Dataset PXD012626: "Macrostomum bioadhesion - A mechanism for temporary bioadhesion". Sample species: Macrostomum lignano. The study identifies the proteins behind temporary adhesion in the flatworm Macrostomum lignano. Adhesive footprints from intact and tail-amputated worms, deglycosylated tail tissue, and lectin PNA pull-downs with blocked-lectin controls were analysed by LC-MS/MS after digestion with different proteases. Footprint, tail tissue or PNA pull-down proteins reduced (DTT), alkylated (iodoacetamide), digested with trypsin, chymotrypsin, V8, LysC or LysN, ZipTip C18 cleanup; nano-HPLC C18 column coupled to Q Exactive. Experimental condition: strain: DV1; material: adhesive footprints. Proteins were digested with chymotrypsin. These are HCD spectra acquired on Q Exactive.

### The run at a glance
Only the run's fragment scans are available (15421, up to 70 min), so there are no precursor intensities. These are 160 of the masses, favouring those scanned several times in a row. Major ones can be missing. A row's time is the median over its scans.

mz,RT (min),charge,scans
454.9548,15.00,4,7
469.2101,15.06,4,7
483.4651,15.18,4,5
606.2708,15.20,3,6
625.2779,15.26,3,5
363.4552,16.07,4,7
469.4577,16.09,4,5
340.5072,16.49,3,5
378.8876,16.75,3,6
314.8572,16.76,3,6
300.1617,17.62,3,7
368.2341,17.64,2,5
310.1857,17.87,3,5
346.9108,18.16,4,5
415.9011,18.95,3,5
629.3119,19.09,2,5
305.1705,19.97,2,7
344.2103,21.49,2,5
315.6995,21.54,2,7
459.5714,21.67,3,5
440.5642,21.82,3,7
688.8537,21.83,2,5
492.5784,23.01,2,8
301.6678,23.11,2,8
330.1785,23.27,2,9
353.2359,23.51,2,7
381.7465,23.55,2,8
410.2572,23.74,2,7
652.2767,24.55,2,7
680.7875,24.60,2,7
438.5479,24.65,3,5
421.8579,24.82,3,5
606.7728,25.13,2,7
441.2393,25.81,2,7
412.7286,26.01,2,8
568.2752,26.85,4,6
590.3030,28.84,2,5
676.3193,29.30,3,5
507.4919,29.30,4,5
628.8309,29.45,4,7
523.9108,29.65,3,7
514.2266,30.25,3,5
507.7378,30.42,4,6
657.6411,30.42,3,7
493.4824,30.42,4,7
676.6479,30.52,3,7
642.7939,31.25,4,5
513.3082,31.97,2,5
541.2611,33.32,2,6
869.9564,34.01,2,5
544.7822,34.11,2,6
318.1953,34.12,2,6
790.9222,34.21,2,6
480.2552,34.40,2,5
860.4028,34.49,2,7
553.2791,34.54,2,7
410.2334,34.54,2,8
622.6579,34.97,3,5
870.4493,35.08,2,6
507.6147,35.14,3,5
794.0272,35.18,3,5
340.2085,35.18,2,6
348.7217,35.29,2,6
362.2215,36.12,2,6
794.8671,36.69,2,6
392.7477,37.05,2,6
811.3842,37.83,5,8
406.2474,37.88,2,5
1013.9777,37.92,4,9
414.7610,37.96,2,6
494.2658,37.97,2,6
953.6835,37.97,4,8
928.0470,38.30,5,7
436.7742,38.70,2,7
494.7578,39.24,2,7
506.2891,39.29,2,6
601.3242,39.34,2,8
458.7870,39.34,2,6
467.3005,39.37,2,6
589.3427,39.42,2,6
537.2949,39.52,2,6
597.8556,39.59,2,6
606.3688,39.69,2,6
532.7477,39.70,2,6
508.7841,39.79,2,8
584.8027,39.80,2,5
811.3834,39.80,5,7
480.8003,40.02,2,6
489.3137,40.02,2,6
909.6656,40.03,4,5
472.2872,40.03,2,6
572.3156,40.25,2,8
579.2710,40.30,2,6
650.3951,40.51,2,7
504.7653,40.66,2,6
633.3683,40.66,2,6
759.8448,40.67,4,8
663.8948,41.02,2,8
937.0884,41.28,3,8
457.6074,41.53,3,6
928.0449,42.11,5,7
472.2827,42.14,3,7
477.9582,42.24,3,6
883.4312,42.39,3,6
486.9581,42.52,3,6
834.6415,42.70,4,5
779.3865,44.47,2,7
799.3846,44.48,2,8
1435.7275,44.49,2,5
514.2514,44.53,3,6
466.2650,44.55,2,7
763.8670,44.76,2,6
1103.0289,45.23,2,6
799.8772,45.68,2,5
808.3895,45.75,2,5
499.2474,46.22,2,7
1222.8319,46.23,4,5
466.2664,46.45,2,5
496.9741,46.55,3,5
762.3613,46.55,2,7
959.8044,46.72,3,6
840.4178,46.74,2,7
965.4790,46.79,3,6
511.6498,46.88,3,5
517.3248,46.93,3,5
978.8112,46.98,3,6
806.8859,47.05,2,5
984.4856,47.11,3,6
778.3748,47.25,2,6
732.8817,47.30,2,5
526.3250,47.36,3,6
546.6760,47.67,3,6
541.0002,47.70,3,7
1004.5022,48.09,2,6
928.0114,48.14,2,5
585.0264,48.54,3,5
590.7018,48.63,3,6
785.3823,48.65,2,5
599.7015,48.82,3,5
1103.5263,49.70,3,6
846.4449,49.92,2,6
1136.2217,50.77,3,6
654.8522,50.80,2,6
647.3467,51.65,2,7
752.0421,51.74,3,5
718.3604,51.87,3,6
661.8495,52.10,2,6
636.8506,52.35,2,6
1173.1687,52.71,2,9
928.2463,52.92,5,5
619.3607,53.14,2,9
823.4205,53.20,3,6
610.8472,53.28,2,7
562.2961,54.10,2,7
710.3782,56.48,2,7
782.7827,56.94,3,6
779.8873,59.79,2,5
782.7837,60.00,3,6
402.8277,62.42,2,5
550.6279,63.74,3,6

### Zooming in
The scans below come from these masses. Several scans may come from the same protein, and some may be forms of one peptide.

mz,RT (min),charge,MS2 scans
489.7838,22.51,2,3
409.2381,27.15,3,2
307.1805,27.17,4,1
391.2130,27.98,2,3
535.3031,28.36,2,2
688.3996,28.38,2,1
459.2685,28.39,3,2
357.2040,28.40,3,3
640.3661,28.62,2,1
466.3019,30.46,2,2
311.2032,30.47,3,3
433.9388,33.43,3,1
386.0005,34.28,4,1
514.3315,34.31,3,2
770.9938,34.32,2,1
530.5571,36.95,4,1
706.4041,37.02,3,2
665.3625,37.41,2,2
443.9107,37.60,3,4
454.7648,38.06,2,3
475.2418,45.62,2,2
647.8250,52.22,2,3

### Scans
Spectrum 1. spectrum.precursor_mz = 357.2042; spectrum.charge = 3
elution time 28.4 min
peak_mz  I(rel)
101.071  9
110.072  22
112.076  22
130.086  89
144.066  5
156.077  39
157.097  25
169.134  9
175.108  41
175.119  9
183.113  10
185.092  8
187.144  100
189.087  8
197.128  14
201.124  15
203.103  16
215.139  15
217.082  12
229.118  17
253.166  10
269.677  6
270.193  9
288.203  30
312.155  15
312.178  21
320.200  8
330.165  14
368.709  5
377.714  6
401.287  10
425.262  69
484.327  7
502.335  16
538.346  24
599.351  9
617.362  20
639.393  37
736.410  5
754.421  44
Call: TTLDTIIRH (99%)
From: Vitellogenin domain-containing protein (A0A1I8JCU4)
Explained peaks: 110.072: imm. H | 156.077: y1 | 175.108: a2 | 185.092: b2-18 | 187.144: int. TL-28 | 189.087: int. DT-28 | 197.128: int. TL-18 | 201.124: int. LD-28 | 203.103: b2 | 215.139: int. TL | 217.082: int. DT | 229.118: int. LD | 269.677: y4(2+) | 270.193: int. IR | 312.155: int. TLD-18 | 312.178: y2 | 320.200: y5(2+) | 330.165: int. TLD | 368.709: y6-18(2+) | 377.714: y6(2+) | 425.262: y3 | 484.327: int. TIIR | 538.346: y4 | 639.393: y5 | 736.410: y6-18 | 754.421: y6

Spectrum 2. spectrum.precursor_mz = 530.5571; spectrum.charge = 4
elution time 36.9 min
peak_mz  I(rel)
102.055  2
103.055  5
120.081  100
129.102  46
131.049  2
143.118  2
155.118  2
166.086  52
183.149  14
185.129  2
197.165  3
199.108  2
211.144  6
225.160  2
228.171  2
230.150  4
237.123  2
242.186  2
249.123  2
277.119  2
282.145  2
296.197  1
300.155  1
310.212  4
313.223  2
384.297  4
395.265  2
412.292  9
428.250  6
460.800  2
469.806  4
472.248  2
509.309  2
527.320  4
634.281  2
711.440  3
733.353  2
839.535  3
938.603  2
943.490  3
Call: KLAVPTTKVPIVKFENDAF with an M+2 precursor (90%)
From: Vitellogenin domain-containing protein (A0A1I8JCU4)
Explained peaks: 102.055: imm. E | 120.081: imm. F | 166.086: y1 | 183.149: int. PI-28 | 185.129: int. LA | 199.108: int. PT | 211.144: int. PI | 225.160: b2-17 | 228.171: int. KV | 230.150: int. TK | 237.123: y2 | 242.186: b2 | 249.123: int. FE-28 | 277.119: int. FE | 282.145: int. PTT-18 | 296.197: b3-17 | 300.155: int. PTT | 310.212: int. VPI | 313.223: b3 | 384.297: a4 | 395.265: b4-17 | 412.292: b4 | 428.250: int. PTTK | 460.800: b9-18(2+) | 469.806: b9(2+) | 527.320: int. PTTKV | 711.440: b7 | 839.535: b8 | 938.603: b9

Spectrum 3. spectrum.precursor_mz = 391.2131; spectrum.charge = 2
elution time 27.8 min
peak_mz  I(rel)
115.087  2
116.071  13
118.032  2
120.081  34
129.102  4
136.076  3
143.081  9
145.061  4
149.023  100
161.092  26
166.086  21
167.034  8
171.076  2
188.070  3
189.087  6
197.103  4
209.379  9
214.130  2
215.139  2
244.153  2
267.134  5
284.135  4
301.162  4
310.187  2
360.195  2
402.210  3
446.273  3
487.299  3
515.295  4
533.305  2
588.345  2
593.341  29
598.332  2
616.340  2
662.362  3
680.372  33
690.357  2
Call: TSGRLTF (98%)
From: Vitellogenin domain-containing protein (A0A1I8JCU4)
Explained peaks: 120.081: imm. F | 145.061: int. SG | 161.092: a2 | 166.086: y1 | 171.076: b2-18 | 189.087: b2 | 214.130: int. GR | 215.139: int. LT | 267.134: y2 | 301.162: int. SGR | 402.210: b4 | 487.299: a5 | 515.295: b5 | 588.345: a6 | 593.341: y5 | 598.332: b6-18 | 616.340: b6 | 662.362: y6-18 | 680.372: y6

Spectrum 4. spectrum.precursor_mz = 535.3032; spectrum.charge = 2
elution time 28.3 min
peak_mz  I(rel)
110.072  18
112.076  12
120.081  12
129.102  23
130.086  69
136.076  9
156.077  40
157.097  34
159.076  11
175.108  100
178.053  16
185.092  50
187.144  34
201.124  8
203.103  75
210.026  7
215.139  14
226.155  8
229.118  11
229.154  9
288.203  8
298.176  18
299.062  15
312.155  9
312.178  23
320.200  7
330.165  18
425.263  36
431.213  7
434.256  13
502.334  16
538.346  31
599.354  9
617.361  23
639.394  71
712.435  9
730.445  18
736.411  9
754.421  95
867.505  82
Same neutral mass as scan 1, at another charge and at about the same time. Recurring here: that scan's b2, y1, y2, y3, y4, y5, y5(2+) and y6.
Call: TTLDTIIRH (99%)
From: Vitellogenin domain-containing protein (A0A1I8JCU4)
Explained peaks: 110.072: imm. H | 156.077: y1 | 175.108: a2 | 185.092: b2-18 | 187.144: int. TL-28 | 201.124: int. LD-28 | 203.103: b2 | 215.139: int. TL | 229.118: int. LD | 298.176: b3-18 | 312.155: int. TLD-18 | 312.178: y2 | 320.200: y5(2+) | 330.165: int. TLD | 425.263: y3 | 431.213: b4 | 434.256: y7(2+) | 538.346: y4 | 639.394: y5 | 736.411: y6-18 | 754.421: y6 | 867.505: y7

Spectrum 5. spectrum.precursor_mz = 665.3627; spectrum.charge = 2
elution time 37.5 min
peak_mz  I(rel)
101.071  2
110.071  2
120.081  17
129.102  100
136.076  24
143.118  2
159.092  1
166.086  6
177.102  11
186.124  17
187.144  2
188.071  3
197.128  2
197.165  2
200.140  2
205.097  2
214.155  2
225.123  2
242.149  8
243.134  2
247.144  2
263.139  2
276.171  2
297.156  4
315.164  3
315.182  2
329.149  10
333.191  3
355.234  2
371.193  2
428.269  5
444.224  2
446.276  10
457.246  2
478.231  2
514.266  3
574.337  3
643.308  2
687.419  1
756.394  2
Call: GFKIQIEGKYF (99%)
From: Vitellogenin domain-containing protein (A0A1I8JCU4)
Explained peaks: 101.071: imm. Q | 120.081: imm. F | 136.076: imm. Y | 166.086: y1 | 177.102: a2 | 205.097: b2 | 315.182: b3-18 | 329.149: y2 | 333.191: b3 | 355.234: int. IQI | 371.193: int. QIE | 428.269: b4-18 | 446.276: b4 | 457.246: y3 | 478.231: int. EGKY | 514.266: y4 | 574.337: b5 | 643.308: y5 | 687.419: b6 | 756.394: y6

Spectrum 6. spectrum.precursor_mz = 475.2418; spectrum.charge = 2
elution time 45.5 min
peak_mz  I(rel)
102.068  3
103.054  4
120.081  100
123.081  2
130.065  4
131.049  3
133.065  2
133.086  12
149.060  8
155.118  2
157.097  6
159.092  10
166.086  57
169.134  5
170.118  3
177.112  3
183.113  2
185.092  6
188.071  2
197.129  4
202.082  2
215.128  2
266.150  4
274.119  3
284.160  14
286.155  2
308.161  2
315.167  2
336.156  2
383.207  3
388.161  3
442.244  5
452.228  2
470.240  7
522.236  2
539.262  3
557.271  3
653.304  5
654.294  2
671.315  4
Call: SPVWSNIF (95%)
From: Vitellogenin domain-containing protein (A0A1I8JCU4)
Explained peaks: 120.081: imm. F | 157.097: a2 | 159.092: imm. W | 166.086: y1 | 169.134: int. PV-28 | 185.092: b2 | 197.129: int. PV | 202.082: int. SN | 266.150: b3-18 | 274.119: int. WS | 284.160: b3 | 286.155: int. VW | 315.167: int. SNI | 383.207: int. PVW | 388.161: int. WSN | 442.244: a4 | 452.228: b4-18 | 470.240: b4 | 539.262: b5-18 | 557.271: b5 | 653.304: b6-18 | 654.294: b6-17 | 671.315: b6

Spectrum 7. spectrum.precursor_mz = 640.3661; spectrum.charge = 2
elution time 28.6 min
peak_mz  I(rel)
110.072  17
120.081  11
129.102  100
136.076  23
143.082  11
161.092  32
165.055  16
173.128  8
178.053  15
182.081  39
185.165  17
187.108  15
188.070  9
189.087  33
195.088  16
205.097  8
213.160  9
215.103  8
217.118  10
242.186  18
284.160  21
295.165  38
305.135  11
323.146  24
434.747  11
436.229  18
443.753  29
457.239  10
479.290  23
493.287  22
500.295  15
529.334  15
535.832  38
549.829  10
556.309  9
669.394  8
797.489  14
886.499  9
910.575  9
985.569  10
Call: TSLKVNKDVLY (99%)
From: Vitellogenin domain-containing protein (A0A1I8JCU4)
Explained peaks: 136.076: imm. Y | 161.092: a2 | 182.081: y1 | 189.087: b2 | 284.160: b3-18 | 295.165: y2 | 434.747: b8-18(2+) | 443.753: b8(2+) | 457.239: int. VNKD | 493.287: b9(2+) | 529.334: b5 | 549.829: b10(2+) | 886.499: b8 | 985.569: b9

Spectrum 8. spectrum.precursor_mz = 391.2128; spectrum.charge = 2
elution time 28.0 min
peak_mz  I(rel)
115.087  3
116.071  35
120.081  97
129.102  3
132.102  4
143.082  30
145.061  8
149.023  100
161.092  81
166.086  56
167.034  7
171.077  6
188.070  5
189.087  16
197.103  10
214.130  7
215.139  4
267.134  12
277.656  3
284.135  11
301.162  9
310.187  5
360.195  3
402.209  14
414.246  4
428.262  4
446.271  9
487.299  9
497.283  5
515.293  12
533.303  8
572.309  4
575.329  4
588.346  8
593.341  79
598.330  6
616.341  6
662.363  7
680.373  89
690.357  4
Same precursor as scan 3 and at about the same time. Recurring here: that scan's b2, b4, b5, b6, y1, y2, y5 and y6.
Call: TSGRLTF (99%)
From: Vitellogenin domain-containing protein (A0A1I8JCU4)
Explained peaks: 120.081: imm. F | 145.061: int. SG | 161.092: a2 | 166.086: y1 | 171.077: b2-18 | 189.087: b2 | 214.130: int. GR | 215.139: int. LT | 267.134: y2 | 301.162: int. SGR | 402.209: b4 | 414.246: int. SGRL | 428.262: int. GRLT | 487.299: a5 | 497.283: b5-18 | 515.293: b5 | 575.329: y5-18 | 588.346: a6 | 593.341: y5 | 598.330: b6-18 | 616.341: b6 | 662.363: y6-18 | 680.373: y6

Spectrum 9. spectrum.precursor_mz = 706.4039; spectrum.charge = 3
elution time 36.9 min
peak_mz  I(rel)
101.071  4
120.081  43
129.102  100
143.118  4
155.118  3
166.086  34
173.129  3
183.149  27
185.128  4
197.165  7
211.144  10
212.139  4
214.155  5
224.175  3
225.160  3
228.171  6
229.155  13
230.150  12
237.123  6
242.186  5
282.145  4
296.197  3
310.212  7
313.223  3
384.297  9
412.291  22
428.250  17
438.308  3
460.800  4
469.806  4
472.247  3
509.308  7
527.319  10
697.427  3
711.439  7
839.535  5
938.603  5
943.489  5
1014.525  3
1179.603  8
Call: KLAVPTTKVPIVKFENDAF (90%)
From: Vitellogenin domain-containing protein (A0A1I8JCU4)
Explained peaks: 120.081: imm. F | 166.086: y1 | 224.175: b2-18 | 225.160: b2-17 | 237.123: y2 | 242.186: b2 | 296.197: b3-17 | 310.212: int. VPI | 313.223: b3 | 384.297: a4 | 412.291: b4 | 428.250: int. PTTK | 438.308: int. KVPI | 460.800: b9-18(2+) | 469.806: b9(2+) | 527.319: int. PTTKV | 711.439: b7 | 839.535: b8 | 938.603: b9 | 1179.603: y10

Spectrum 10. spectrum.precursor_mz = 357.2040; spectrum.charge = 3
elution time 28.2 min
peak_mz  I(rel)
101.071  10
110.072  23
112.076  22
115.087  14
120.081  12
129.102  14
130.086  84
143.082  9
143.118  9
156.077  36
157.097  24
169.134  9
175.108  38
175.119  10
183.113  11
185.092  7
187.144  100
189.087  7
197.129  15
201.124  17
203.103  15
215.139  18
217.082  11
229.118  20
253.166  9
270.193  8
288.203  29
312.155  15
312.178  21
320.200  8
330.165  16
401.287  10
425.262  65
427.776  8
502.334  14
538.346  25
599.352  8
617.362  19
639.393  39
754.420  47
The same precursor as scan 1 and at about the same time. The peaks in common include that scan's b2, y1, y2, y3, y4, y5, y5(2+) and y6.
Call: TTLDTIIRH (99%)
From: Vitellogenin domain-containing protein (A0A1I8JCU4)
Explained peaks: 110.072: imm. H | 156.077: y1 | 175.108: a2 | 185.092: b2-18 | 203.103: b2 | 312.155: int. TLD-18 | 312.178: y2 | 320.200: y5(2+) | 330.165: int. TLD | 425.262: y3 | 538.346: y4 | 639.393: y5 | 754.420: y6

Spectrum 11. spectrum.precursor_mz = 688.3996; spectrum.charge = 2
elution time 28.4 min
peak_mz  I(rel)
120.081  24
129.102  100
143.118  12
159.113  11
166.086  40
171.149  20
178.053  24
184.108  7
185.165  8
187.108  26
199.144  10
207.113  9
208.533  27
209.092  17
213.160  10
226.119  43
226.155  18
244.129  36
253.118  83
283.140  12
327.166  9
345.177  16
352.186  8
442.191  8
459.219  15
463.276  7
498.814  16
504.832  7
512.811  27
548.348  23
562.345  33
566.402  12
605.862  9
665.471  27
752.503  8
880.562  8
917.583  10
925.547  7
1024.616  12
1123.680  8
Call: DKTNPKKIVVSF (99%)
From: Vitellogenin domain-containing protein (A0A1I8JCU4)
Explained peaks: 120.081: imm. F | 159.113: int. VS-28 | 166.086: y1 | 171.149: int. VV-28 | 185.165: int. IV-28 | 187.108: int. VS | 199.144: int. VV | 213.160: int. IV | 226.119: b2-18 | 226.155: int. PK | 244.129: b2 | 253.118: y2 | 327.166: b3-18 | 345.177: b3 | 352.186: y3 | 442.191: b4-17 | 459.219: b4 | 463.276: b8(2+) | 512.811: b9(2+) | 562.345: b10(2+) | 566.402: int. PKKIV | 605.862: b11(2+) | 665.471: int. PKKIVV | 917.583: y8 | 925.547: b8 | 1024.616: b9 | 1123.680: b10

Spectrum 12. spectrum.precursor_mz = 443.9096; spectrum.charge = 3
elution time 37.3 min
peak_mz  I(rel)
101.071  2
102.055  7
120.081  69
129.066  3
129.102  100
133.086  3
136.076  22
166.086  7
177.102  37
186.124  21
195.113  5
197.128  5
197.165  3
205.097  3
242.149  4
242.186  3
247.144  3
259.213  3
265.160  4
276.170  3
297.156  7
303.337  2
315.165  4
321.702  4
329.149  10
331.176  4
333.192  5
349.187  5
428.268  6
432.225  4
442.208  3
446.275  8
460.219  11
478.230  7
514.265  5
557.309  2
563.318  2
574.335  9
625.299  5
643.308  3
Same neutral mass as scan 5, in a different charge state and at about the same time. Shared peaks include scan 5's b2, b3, b4, b5, y1, y2, y4 and y5.
Call: GFKIQIEGKYF (99%)
From: Vitellogenin domain-containing protein (A0A1I8JCU4)
Explained peaks: 101.071: imm. Q | 102.055: imm. E | 120.081: imm. F | 136.076: imm. Y | 166.086: y1 | 177.102: a2 | 186.124: int. GK | 205.097: b2 | 242.149: int. IQ | 242.186: int. KI | 276.170: int. FK | 297.156: int. EGK-18 | 315.165: int. EGK | 329.149: y2 | 333.192: b3 | 349.187: int. GKY | 428.268: b4-18 | 446.275: b4 | 478.230: int. EGKY | 514.265: y4 | 557.309: b5-17 | 563.318: y9(2+) | 574.335: b5 | 625.299: y5-18 | 643.308: y5

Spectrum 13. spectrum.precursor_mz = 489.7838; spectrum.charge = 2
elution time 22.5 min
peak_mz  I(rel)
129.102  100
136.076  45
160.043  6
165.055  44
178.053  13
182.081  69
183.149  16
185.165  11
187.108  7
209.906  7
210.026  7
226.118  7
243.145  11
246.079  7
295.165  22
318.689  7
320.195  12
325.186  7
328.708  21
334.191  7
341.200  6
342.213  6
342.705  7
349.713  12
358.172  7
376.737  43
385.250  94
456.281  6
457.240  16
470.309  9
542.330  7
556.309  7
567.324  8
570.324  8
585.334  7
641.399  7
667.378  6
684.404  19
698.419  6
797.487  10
Compared with scan 7, the neutral mass is about 301.16 Da lighter. Recurring here: scan 7's y1 and y2. Moved by the same mass, divided by the ion's charge: that scan's b8 to 585.334 (b5 here), b9 to 684.404 (b6 here), b9(2+) to 342.705 (b6(2+) here).
Call: KVNKDVLY (95%)
From: Vitellogenin domain-containing protein (A0A1I8JCU4)
Explained peaks: 136.076: imm. Y | 182.081: y1 | 295.165: y2 | 325.186: b3-17 | 334.191: b6-17(2+) | 342.213: b3 | 342.705: b6(2+) | 358.172: int. NKD | 456.281: int. KDVL | 457.240: int. VNKD | 470.309: b4 | 567.324: b5-18 | 585.334: b5 | 667.378: b6-17 | 684.404: b6 | 797.487: b7

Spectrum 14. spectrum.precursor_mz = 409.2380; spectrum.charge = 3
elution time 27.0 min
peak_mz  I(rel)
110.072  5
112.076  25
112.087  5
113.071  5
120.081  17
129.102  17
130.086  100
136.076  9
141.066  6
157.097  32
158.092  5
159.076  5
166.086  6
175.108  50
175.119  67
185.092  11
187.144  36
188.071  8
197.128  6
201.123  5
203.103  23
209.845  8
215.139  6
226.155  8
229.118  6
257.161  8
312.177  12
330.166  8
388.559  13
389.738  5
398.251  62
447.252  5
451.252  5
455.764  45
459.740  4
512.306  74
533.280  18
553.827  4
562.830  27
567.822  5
Relative to scan 4, this peptide measures about 156.10 Da heavier. Shared peaks include scan 4's b2. Moved by the same mass, divided by the ion's charge: that scan's y1 to 312.177 (y2 here), y5(2+) to 398.251 (y6(2+) here), y7(2+) to 512.306 (y8(2+) here).
Call: TTLDTIIRHR (99%)
From: Vitellogenin domain-containing protein (A0A1I8JCU4)
Explained peaks: 110.072: imm. H | 112.087: imm. R-17 | 158.092: y1-17 | 175.108: a2 | 175.119: y1 | 185.092: b2-18 | 187.144: int. TL-28 | 197.128: int. TL-18 | 201.123: int. LD-28 | 203.103: b2 | 215.139: int. TL | 229.118: int. LD | 312.177: y2 | 330.166: int. TLD | 389.738: y6-17(2+) | 398.251: y6(2+) | 447.252: y7-17(2+) | 451.252: y3-17 | 455.764: y7(2+) | 512.306: y8(2+) | 553.827: y9-18(2+) | 562.830: y9(2+)

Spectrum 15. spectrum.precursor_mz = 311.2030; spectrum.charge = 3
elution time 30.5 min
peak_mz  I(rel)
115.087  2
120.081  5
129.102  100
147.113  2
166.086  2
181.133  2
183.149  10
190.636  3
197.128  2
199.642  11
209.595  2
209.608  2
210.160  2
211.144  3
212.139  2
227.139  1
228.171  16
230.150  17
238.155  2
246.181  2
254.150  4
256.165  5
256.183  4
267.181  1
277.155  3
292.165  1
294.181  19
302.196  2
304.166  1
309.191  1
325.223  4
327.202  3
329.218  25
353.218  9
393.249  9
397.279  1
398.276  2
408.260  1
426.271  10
Call: TKVPIVKF (99%)
From: Vitellogenin domain-containing protein (A0A1I8JCU4)
Explained peaks: 120.081: imm. F | 166.086: y1 | 197.128: y3(2+) | 212.139: b2-18 | 230.150: b2 | 277.155: y2-17 | 294.181: y2 | 302.196: y5(2+) | 325.223: int. KVP | 329.218: b3 | 393.249: y3 | 398.276: a4 | 408.260: b4-18 | 426.271: b4

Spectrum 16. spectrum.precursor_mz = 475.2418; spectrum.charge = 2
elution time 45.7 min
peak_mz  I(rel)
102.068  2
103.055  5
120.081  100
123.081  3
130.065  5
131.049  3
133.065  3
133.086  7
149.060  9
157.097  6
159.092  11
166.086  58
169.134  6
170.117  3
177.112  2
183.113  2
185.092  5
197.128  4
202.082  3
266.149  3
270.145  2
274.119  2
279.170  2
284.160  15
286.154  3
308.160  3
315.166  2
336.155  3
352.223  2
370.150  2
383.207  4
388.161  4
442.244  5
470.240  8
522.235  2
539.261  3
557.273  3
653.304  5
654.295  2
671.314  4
The same precursor as scan 6 and at about the same time. Shared peaks include that scan's b2, b3, b4, b5, b6 and y1.
Call: SPVWSNIF (95%)
From: Vitellogenin domain-containing protein (A0A1I8JCU4)
Explained peaks: 120.081: imm. F | 157.097: a2 | 159.092: imm. W | 166.086: y1 | 169.134: int. PV-28 | 185.092: b2 | 197.128: int. PV | 202.082: int. SN | 266.149: b3-18 | 274.119: int. WS | 279.170: y2 | 284.160: b3 | 286.154: int. VW | 315.166: int. SNI | 370.150: int. WSN-18 | 383.207: int. PVW | 388.161: int. WSN | 442.244: a4 | 470.240: b4 | 539.261: b5-18 | 557.273: b5 | 653.304: b6-18 | 654.295: b6-17 | 671.314: b6

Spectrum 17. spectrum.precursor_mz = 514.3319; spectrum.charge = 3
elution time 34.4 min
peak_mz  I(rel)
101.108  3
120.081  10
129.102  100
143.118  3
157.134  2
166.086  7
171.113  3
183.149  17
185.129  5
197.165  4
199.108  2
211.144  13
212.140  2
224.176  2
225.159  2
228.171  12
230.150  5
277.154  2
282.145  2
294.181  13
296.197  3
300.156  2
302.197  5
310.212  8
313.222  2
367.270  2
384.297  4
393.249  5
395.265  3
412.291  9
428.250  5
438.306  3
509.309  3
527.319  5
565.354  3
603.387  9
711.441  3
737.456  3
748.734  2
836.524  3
Relative to scan 9, the neutral mass is about 576.22 Da lighter. The peaks in common include that scan's b3, b4, b7 and y1. Shifted by that mass: that scan's y10 to 603.387 (y5 here).
Call: KLAVPTTKVPIVKF (99%)
From: Vitellogenin domain-containing protein (A0A1I8JCU4)
Explained peaks: 101.108: a1 | 120.081: imm. F | 166.086: y1 | 224.176: b2-18 | 225.159: b2-17 | 277.154: y2-17 | 282.145: int. PTT-18 | 294.181: y2 | 296.197: b3-17 | 300.156: int. PTT | 302.197: y5(2+) | 310.212: int. VPI | 313.222: b3 | 384.297: a4 | 393.249: y3 | 395.265: b4-17 | 412.291: b4 | 428.250: int. PTTK | 438.306: int. KVPI | 527.319: int. PTTKV | 565.354: y10(2+) | 603.387: y5 | 711.441: b7

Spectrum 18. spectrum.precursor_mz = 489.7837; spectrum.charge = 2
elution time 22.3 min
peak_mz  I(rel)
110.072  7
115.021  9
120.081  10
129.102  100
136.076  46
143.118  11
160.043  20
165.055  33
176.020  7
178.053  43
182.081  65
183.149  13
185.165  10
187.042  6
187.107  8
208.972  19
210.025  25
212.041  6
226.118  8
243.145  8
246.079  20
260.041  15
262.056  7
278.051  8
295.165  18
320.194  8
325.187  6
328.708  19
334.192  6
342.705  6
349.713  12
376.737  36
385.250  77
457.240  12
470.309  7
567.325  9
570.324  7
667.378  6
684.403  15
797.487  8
Same precursor as scan 13 and at about the same time. Recurring here: that scan's b4, b6, b6(2+), b7, y1 and y2.
Call: KVNKDVLY (85%)
From: Vitellogenin domain-containing protein (A0A1I8JCU4)
Explained peaks: 136.076: imm. Y | 182.081: y1 | 295.165: y2 | 325.187: b3-17 | 334.192: b6-17(2+) | 342.705: b6(2+) | 457.240: int. VNKD | 470.309: b4 | 567.325: b5-18 | 667.378: b6-17 | 684.403: b6 | 797.487: b7

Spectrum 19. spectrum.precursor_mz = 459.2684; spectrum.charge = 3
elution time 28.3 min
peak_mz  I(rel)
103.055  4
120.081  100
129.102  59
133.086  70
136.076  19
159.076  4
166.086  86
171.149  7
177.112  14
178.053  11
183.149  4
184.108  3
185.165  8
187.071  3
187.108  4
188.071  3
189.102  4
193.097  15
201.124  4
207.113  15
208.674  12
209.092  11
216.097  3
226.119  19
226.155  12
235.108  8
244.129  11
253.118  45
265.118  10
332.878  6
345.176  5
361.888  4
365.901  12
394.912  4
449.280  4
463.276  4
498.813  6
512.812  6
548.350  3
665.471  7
The same neutral mass as scan 11, in a different charge state and at about the same time. Recurring here: that scan's b2, b3, b8(2+), b9(2+), y1 and y2.
Call: DKTNPKKIVVSF (98%)
From: Vitellogenin domain-containing protein (A0A1I8JCU4)
Explained peaks: 120.081: imm. F | 166.086: y1 | 187.108: int. VS | 216.097: int. TN | 226.119: b2-18 | 226.155: int. PK | 235.108: y2-18 | 244.129: b2 | 253.118: y2 | 345.176: b3 | 463.276: b8(2+) | 512.812: b9(2+) | 665.471: int. PKKIVV

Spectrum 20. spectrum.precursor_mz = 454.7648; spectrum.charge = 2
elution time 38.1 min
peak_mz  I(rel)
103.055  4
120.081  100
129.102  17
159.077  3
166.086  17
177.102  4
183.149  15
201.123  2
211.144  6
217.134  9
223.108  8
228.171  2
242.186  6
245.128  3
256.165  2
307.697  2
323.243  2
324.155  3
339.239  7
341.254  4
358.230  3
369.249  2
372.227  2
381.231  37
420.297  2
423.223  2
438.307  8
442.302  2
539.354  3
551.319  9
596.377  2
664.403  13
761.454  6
Call: FPLKVTGF (99%)
From: Vitellogenin domain-containing protein (A0A1I8JCU4)
Explained peaks: 120.081: imm. F | 159.077: int. TG | 166.086: y1 | 183.149: int. PL-28 | 201.123: int. VT | 211.144: int. PL | 217.134: a2 | 223.108: y2 | 228.171: int. KV | 242.186: int. LK | 245.128: b2 | 324.155: y3 | 339.239: int. PLK | 341.254: int. LKV | 372.227: b7(2+) | 381.231: y7(2+) | 423.223: y4 | 438.307: int. PLKV | 442.302: int. LKVT | 539.354: int. PLKVT | 551.319: y5 | 596.377: int. PLKVTG | 664.403: y6 | 761.454: y7

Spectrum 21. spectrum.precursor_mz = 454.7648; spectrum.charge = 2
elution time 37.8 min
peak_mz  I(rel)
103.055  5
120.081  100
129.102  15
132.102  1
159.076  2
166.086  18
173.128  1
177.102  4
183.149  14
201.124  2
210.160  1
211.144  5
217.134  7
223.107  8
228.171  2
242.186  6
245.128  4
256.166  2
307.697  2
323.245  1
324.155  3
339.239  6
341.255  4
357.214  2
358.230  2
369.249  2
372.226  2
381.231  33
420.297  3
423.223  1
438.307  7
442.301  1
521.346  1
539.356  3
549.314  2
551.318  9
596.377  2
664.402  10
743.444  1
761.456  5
The same precursor as scan 20 and at about the same time. The peaks in common include scan 20's y1, y2, y3, y4, y5, y6, y7 and y7(2+).
Call: FPLKVTGF (99%)
From: Vitellogenin domain-containing protein (A0A1I8JCU4)
Explained peaks: 120.081: imm. F | 159.076: int. TG | 166.086: y1 | 173.128: int. VT-28 | 183.149: int. PL-28 | 201.124: int. VT | 211.144: int. PL | 217.134: a2 | 223.107: y2 | 228.171: int. KV | 242.186: int. LK | 245.128: b2 | 324.155: y3 | 339.239: int. PLK | 341.255: int. LKV | 372.226: b7(2+) | 381.231: y7(2+) | 423.223: y4 | 438.307: int. PLKV | 442.301: int. LKVT | 539.356: int. PLKVT | 551.318: y5 | 596.377: int. PLKVTG | 664.402: y6 | 743.444: b7 | 761.456: y7

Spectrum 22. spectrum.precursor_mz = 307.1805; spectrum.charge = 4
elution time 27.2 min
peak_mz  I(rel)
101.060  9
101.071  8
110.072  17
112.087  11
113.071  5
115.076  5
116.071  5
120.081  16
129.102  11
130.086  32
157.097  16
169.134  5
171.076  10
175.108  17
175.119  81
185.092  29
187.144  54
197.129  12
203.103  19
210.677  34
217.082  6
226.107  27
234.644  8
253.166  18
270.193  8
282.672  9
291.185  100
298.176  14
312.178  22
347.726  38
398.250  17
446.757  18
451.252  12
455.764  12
The same neutral mass as scan 14, in a different charge state and at about the same time. Recurring here: that scan's b2, y1, y2, y6(2+) and y7(2+).
Call: TTLDTIIRHR (99%)
From: Vitellogenin domain-containing protein (A0A1I8JCU4)
Explained peaks: 110.072: imm. H | 112.087: imm. R-17 | 175.108: a2 | 175.119: y1 | 185.092: b2-18 | 203.103: b2 | 217.082: int. DT | 234.644: y3(2+) | 270.193: int. IR | 282.672: y4-17(2+) | 291.185: y4(2+) | 298.176: b3-18 | 312.178: y2 | 347.726: y5(2+) | 398.250: y6(2+) | 446.757: y7-18(2+) | 451.252: y3-17 | 455.764: y7(2+)

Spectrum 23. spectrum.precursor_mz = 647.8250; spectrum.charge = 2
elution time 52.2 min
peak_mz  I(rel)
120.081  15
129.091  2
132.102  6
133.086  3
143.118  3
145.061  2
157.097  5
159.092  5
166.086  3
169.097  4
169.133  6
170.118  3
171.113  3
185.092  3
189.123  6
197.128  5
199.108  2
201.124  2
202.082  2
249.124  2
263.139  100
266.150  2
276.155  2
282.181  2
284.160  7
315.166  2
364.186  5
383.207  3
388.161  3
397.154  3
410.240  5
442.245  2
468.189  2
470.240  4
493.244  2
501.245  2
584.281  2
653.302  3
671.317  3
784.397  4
Compared with scan 6, the neutral mass is about 345.17 Da heavier. Recurring here: scan 6's b2, b3, b4, b6 and y1.
Call: SPVWSNIFTPF (99%)
From: Vitellogenin domain-containing protein (A0A1I8JCU4)
Explained peaks: 120.081: imm. F | 157.097: a2 | 159.092: imm. W | 166.086: y1 | 169.133: int. PV-28 | 171.113: int. TP-28 | 185.092: b2 | 197.128: int. PV | 199.108: int. TP | 202.082: int. SN | 249.124: int. FT | 263.139: y2 | 266.150: b3-18 | 284.160: b3 | 315.166: int. SNI | 364.186: y3 | 383.207: int. PVW | 388.161: int. WSN | 442.245: a4 | 470.240: b4 | 493.244: y4-18 | 501.245: int. WSNI | 584.281: int. PVWSN | 653.302: b6-18 | 671.317: b6 | 784.397: b7

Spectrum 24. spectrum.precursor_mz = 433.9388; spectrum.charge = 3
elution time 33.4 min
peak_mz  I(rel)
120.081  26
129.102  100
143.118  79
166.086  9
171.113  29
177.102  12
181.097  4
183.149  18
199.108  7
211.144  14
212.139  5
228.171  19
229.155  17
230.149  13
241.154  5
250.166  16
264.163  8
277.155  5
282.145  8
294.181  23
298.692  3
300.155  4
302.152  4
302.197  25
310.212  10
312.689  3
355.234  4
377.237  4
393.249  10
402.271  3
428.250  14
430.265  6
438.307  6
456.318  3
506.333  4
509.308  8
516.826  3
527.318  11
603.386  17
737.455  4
Against scan 17, this peptide measures about 241.18 Da lighter. The peaks in common include scan 17's y1, y2, y3, y5 and y5(2+). Shifted by that mass: scan 17's b4 to 171.113 (b2 here).
Call: AVPTTKVPIVKF (99%)
From: Vitellogenin domain-containing protein (A0A1I8JCU4)
Explained peaks: 120.081: imm. F | 143.118: a2 | 166.086: y1 | 171.113: b2 | 181.097: int. PT-18 | 183.149: int. PI-28 | 199.108: int. PT | 211.144: int. PI | 212.139: int. TK-18 | 228.171: int. KV | 230.149: int. TK | 277.155: y2-17 | 282.145: int. PTT-18 | 294.181: y2 | 300.155: int. PTT | 302.197: y5(2+) | 310.212: int. VPI | 377.237: y10(3+) | 393.249: y3 | 428.250: int. PTTK | 430.265: int. TTKV | 438.307: int. KVPI | 506.333: y4 | 516.826: y9(2+) | 527.318: int. PTTKV | 603.386: y5

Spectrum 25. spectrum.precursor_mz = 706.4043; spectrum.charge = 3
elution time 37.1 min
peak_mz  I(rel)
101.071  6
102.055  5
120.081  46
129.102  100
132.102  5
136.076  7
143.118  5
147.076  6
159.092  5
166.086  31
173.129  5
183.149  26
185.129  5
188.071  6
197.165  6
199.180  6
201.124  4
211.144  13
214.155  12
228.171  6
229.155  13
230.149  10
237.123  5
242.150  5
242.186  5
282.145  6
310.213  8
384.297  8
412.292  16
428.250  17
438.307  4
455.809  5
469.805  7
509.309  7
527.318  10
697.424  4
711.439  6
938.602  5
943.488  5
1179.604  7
Same precursor as scan 9 and at about the same time. Shared peaks include that scan's b2, b4, b7, b9, b9(2+), y1, y2 and y10.
Call: KLAVPTTKVPIVKFENDAF (90%)
From: Vitellogenin domain-containing protein (A0A1I8JCU4)
Explained peaks: 102.055: imm. E | 120.081: imm. F | 166.086: y1 | 237.123: y2 | 242.186: b2 | 310.213: int. VPI | 384.297: a4 | 412.292: b4 | 428.250: int. PTTK | 438.307: int. KVPI | 469.805: b9(2+) | 527.318: int. PTTKV | 711.439: b7 | 938.602: b9 | 1179.604: y10

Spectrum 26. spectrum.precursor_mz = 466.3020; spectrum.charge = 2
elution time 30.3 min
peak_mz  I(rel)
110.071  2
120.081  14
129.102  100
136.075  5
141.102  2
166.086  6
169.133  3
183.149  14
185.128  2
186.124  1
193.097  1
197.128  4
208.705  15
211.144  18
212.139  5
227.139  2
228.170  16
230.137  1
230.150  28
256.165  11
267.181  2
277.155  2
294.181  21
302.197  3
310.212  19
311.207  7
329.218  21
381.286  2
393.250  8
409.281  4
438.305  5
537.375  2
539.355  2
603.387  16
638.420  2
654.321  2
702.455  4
The same neutral mass as scan 15, in a different charge state and at about the same time. Recurring here: that scan's b2, b3, y1, y2, y3 and y5(2+).
Call: TKVPIVKF (99%)
From: Vitellogenin domain-containing protein (A0A1I8JCU4)
Explained peaks: 120.081: imm. F | 166.086: y1 | 212.139: b2-18 | 230.150: b2 | 277.155: y2-17 | 294.181: y2 | 302.197: y5(2+) | 310.212: int. VPI | 311.207: b3-18 | 329.218: b3 | 393.250: y3 | 409.281: int. VPIV | 438.305: int. KVPI | 539.355: b5 | 603.387: y5 | 638.420: b6 | 702.455: y6

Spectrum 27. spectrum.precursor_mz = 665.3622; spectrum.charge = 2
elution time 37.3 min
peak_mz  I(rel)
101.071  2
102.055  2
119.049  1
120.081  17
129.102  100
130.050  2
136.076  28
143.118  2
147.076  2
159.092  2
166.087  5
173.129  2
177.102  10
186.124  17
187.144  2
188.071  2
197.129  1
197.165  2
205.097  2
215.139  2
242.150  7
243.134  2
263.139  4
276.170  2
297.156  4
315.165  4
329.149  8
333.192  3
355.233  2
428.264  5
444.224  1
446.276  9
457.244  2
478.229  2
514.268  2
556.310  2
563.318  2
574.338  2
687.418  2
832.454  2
Same precursor as scan 5 and at about the same time. Recurring here: that scan's b3, b4, b5, b6, y1, y2, y3 and y4.
Call: GFKIQIEGKYF (99%)
From: Vitellogenin domain-containing protein (A0A1I8JCU4)
Explained peaks: 101.071: imm. Q | 102.055: imm. E | 120.081: imm. F | 136.076: imm. Y | 166.087: y1 | 177.102: a2 | 205.097: b2 | 297.156: int. EGK-18 | 315.165: int. EGK | 329.149: y2 | 333.192: b3 | 355.233: int. IQI | 428.264: b4-18 | 446.276: b4 | 457.244: y3 | 478.229: int. EGKY | 514.268: y4 | 563.318: y9(2+) | 574.338: b5 | 687.418: b6

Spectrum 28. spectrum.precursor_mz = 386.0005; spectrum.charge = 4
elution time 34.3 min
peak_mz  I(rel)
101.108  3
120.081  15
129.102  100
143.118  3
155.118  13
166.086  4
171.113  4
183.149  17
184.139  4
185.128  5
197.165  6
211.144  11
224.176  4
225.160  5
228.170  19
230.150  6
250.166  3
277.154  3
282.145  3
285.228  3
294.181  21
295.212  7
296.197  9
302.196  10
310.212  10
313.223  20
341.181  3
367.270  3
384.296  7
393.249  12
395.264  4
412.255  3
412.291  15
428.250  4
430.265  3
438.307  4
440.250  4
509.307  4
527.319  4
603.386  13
The same neutral mass as scan 17, in a different charge state and at about the same time. The peaks in common include that scan's b3, b4, y1, y2, y3, y5 and y5(2+).
Call: KLAVPTTKVPIVKF (90%)
From: Vitellogenin domain-containing protein (A0A1I8JCU4)
Explained peaks: 101.108: a1 | 120.081: imm. F | 166.086: y1 | 224.176: b2-18 | 225.160: b2-17 | 277.154: y2-17 | 285.228: a3 | 294.181: y2 | 295.212: b3-18 | 296.197: b3-17 | 302.196: y5(2+) | 310.212: int. VPI | 313.223: b3 | 384.296: a4 | 393.249: y3 | 395.264: b4-17 | 412.291: b4 | 428.250: int. PTTK | 430.265: int. TTKV | 438.307: int. KVPI | 527.319: int. PTTKV | 603.386: y5

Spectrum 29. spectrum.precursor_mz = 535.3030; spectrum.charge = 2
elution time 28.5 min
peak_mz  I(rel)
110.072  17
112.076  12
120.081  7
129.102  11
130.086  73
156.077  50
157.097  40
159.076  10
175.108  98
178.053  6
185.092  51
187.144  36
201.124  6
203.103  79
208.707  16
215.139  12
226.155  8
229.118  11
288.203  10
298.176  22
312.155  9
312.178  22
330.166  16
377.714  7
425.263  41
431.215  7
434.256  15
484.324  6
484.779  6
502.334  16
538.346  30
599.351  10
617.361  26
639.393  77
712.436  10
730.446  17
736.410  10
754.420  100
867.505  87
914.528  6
The same precursor as scan 4 and at about the same time. The peaks in common include that scan's y1, y2, y3, y4, y5, y6, y7 and y7(2+).
Call: TTLDTIIRH (99%)
From: Vitellogenin domain-containing protein (A0A1I8JCU4)
Explained peaks: 110.072: imm. H | 156.077: y1 | 175.108: a2 | 185.092: b2-18 | 187.144: int. TL-28 | 201.124: int. LD-28 | 203.103: b2 | 215.139: int. TL | 229.118: int. LD | 298.176: b3-18 | 312.155: int. TLD-18 | 312.178: y2 | 330.166: int. TLD | 377.714: y6(2+) | 425.263: y3 | 431.215: b4 | 434.256: y7(2+) | 484.324: int. TIIR | 484.779: y8(2+) | 538.346: y4 | 639.393: y5 | 736.410: y6-18 | 754.420: y6 | 867.505: y7 | 914.528: b8

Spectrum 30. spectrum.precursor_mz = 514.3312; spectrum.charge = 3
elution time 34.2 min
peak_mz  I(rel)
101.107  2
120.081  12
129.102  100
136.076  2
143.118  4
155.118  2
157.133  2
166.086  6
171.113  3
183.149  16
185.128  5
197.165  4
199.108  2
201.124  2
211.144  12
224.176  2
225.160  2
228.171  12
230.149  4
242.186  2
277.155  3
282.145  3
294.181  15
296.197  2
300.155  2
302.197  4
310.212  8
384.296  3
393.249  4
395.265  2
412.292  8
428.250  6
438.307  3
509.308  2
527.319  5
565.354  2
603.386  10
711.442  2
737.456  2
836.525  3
Same neutral mass as scan 28, in a different charge state and at about the same time. Recurring here: scan 28's b4, y1, y2, y3, y5 and y5(2+).
Call: KLAVPTTKVPIVKF (99%)
From: Vitellogenin domain-containing protein (A0A1I8JCU4)
Explained peaks: 101.107: a1 | 120.081: imm. F | 166.086: y1 | 224.176: b2-18 | 225.160: b2-17 | 242.186: b2 | 277.155: y2-17 | 282.145: int. PTT-18 | 294.181: y2 | 296.197: b3-17 | 300.155: int. PTT | 302.197: y5(2+) | 310.212: int. VPI | 384.296: a4 | 393.249: y3 | 395.265: b4-17 | 412.292: b4 | 428.250: int. PTTK | 438.307: int. KVPI | 527.319: int. PTTKV | 565.354: y10(2+) | 603.386: y5 | 711.442: b7

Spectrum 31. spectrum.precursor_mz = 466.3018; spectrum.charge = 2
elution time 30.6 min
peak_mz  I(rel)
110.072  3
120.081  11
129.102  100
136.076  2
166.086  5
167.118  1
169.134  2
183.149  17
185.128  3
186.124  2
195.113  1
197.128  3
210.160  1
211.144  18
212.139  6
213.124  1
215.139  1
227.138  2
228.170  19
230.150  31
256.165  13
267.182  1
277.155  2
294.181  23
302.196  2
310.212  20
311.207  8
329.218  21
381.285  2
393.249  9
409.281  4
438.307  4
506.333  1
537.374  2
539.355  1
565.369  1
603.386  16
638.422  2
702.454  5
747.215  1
The same precursor as scan 26 and at about the same time. Recurring here: scan 26's b5, b6, y1, y2, y3, y5, y5(2+) and y6.
Call: TKVPIVKF (99%)
From: Vitellogenin domain-containing protein (A0A1I8JCU4)
Explained peaks: 120.081: imm. F | 166.086: y1 | 212.139: b2-18 | 213.124: b2-17 | 230.150: b2 | 277.155: y2-17 | 294.181: y2 | 302.196: y5(2+) | 310.212: int. VPI | 311.207: b3-18 | 329.218: b3 | 393.249: y3 | 409.281: int. VPIV | 438.307: int. KVPI | 506.333: y4 | 539.355: b5 | 603.386: y5 | 638.422: b6 | 702.454: y6

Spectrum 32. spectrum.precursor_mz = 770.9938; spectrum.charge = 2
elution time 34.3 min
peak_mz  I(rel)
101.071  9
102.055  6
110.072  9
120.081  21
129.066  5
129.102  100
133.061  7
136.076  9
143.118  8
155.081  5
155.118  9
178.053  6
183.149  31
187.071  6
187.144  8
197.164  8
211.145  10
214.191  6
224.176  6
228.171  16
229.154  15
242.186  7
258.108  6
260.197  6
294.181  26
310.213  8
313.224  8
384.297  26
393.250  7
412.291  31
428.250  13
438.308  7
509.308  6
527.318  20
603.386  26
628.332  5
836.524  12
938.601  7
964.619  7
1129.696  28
The same neutral mass as scan 28, in a different charge state and at about the same time. Recurring here: scan 28's b3, b4, y2, y3 and y5.
Call: KLAVPTTKVPIVKF (90%)
From: Vitellogenin domain-containing protein (A0A1I8JCU4)
Explained peaks: 120.081: imm. F | 214.191: a2 | 224.176: b2-18 | 242.186: b2 | 294.181: y2 | 310.213: int. VPI | 313.224: b3 | 384.297: a4 | 393.250: y3 | 412.291: b4 | 428.250: int. PTTK | 438.308: int. KVPI | 527.318: int. PTTKV | 603.386: y5 | 938.601: b9 | 1129.696: y10

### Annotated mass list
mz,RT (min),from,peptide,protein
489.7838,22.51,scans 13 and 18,KVNKDVLY,Vitellogenin domain-containing protein (A0A1I8JCU4)
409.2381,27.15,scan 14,TTLDTIIRHR,Vitellogenin domain-containing protein (A0A1I8JCU4)
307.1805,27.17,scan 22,TTLDTIIRHR,Vitellogenin domain-containing protein (A0A1I8JCU4)
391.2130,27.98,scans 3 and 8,TSGRLTF,Vitellogenin domain-containing protein (A0A1I8JCU4)
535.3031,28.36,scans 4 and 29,TTLDTIIRH,Vitellogenin domain-containing protein (A0A1I8JCU4)
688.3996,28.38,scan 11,DKTNPKKIVVSF,Vitellogenin domain-containing protein (A0A1I8JCU4)
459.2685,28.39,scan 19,DKTNPKKIVVSF,Vitellogenin domain-containing protein (A0A1I8JCU4)
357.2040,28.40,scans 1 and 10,TTLDTIIRH,Vitellogenin domain-containing protein (A0A1I8JCU4)
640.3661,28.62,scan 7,TSLKVNKDVLY,Vitellogenin domain-containing protein (A0A1I8JCU4)
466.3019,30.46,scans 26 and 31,TKVPIVKF,Vitellogenin domain-containing protein (A0A1I8JCU4)
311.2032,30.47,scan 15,TKVPIVKF,Vitellogenin domain-containing protein (A0A1I8JCU4)
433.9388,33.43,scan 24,AVPTTKVPIVKF,Vitellogenin domain-containing protein (A0A1I8JCU4)
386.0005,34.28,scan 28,KLAVPTTKVPIVKF,Vitellogenin domain-containing protein (A0A1I8JCU4)
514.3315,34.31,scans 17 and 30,KLAVPTTKVPIVKF,Vitellogenin domain-containing protein (A0A1I8JCU4)
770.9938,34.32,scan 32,KLAVPTTKVPIVKF,Vitellogenin domain-containing protein (A0A1I8JCU4)
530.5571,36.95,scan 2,KLAVPTTKVPIVKFENDAF with an M+2 precursor,Vitellogenin domain-containing protein (A0A1I8JCU4)
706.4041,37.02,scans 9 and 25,KLAVPTTKVPIVKFENDAF,Vitellogenin domain-containing protein (A0A1I8JCU4)
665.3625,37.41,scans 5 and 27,GFKIQIEGKYF,Vitellogenin domain-containing protein (A0A1I8JCU4)
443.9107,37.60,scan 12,GFKIQIEGKYF,Vitellogenin domain-containing protein (A0A1I8JCU4)
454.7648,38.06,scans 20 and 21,FPLKVTGF,Vitellogenin domain-containing protein (A0A1I8JCU4)
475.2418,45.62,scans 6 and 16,SPVWSNIF,Vitellogenin domain-containing protein (A0A1I8JCU4)
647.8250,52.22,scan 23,SPVWSNIFTPF,Vitellogenin domain-containing protein (A0A1I8JCU4)

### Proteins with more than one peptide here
- Scans 1, 2, 3, 4, 5, 6, 7, 8, 9, 10, 11, 12, 13, 14, 15, 16, 17, 18, 19, 20, 21, 22, 23, 24, 25, 26, 27, 28, 29, 30, 31 and 32: 14 peptides of Vitellogenin domain-containing protein (A0A1I8JCU4). These scans cover residues 963-970, 988-998, 1005-1035, 1044-1060 and 1071-1092 of its 2081 residues.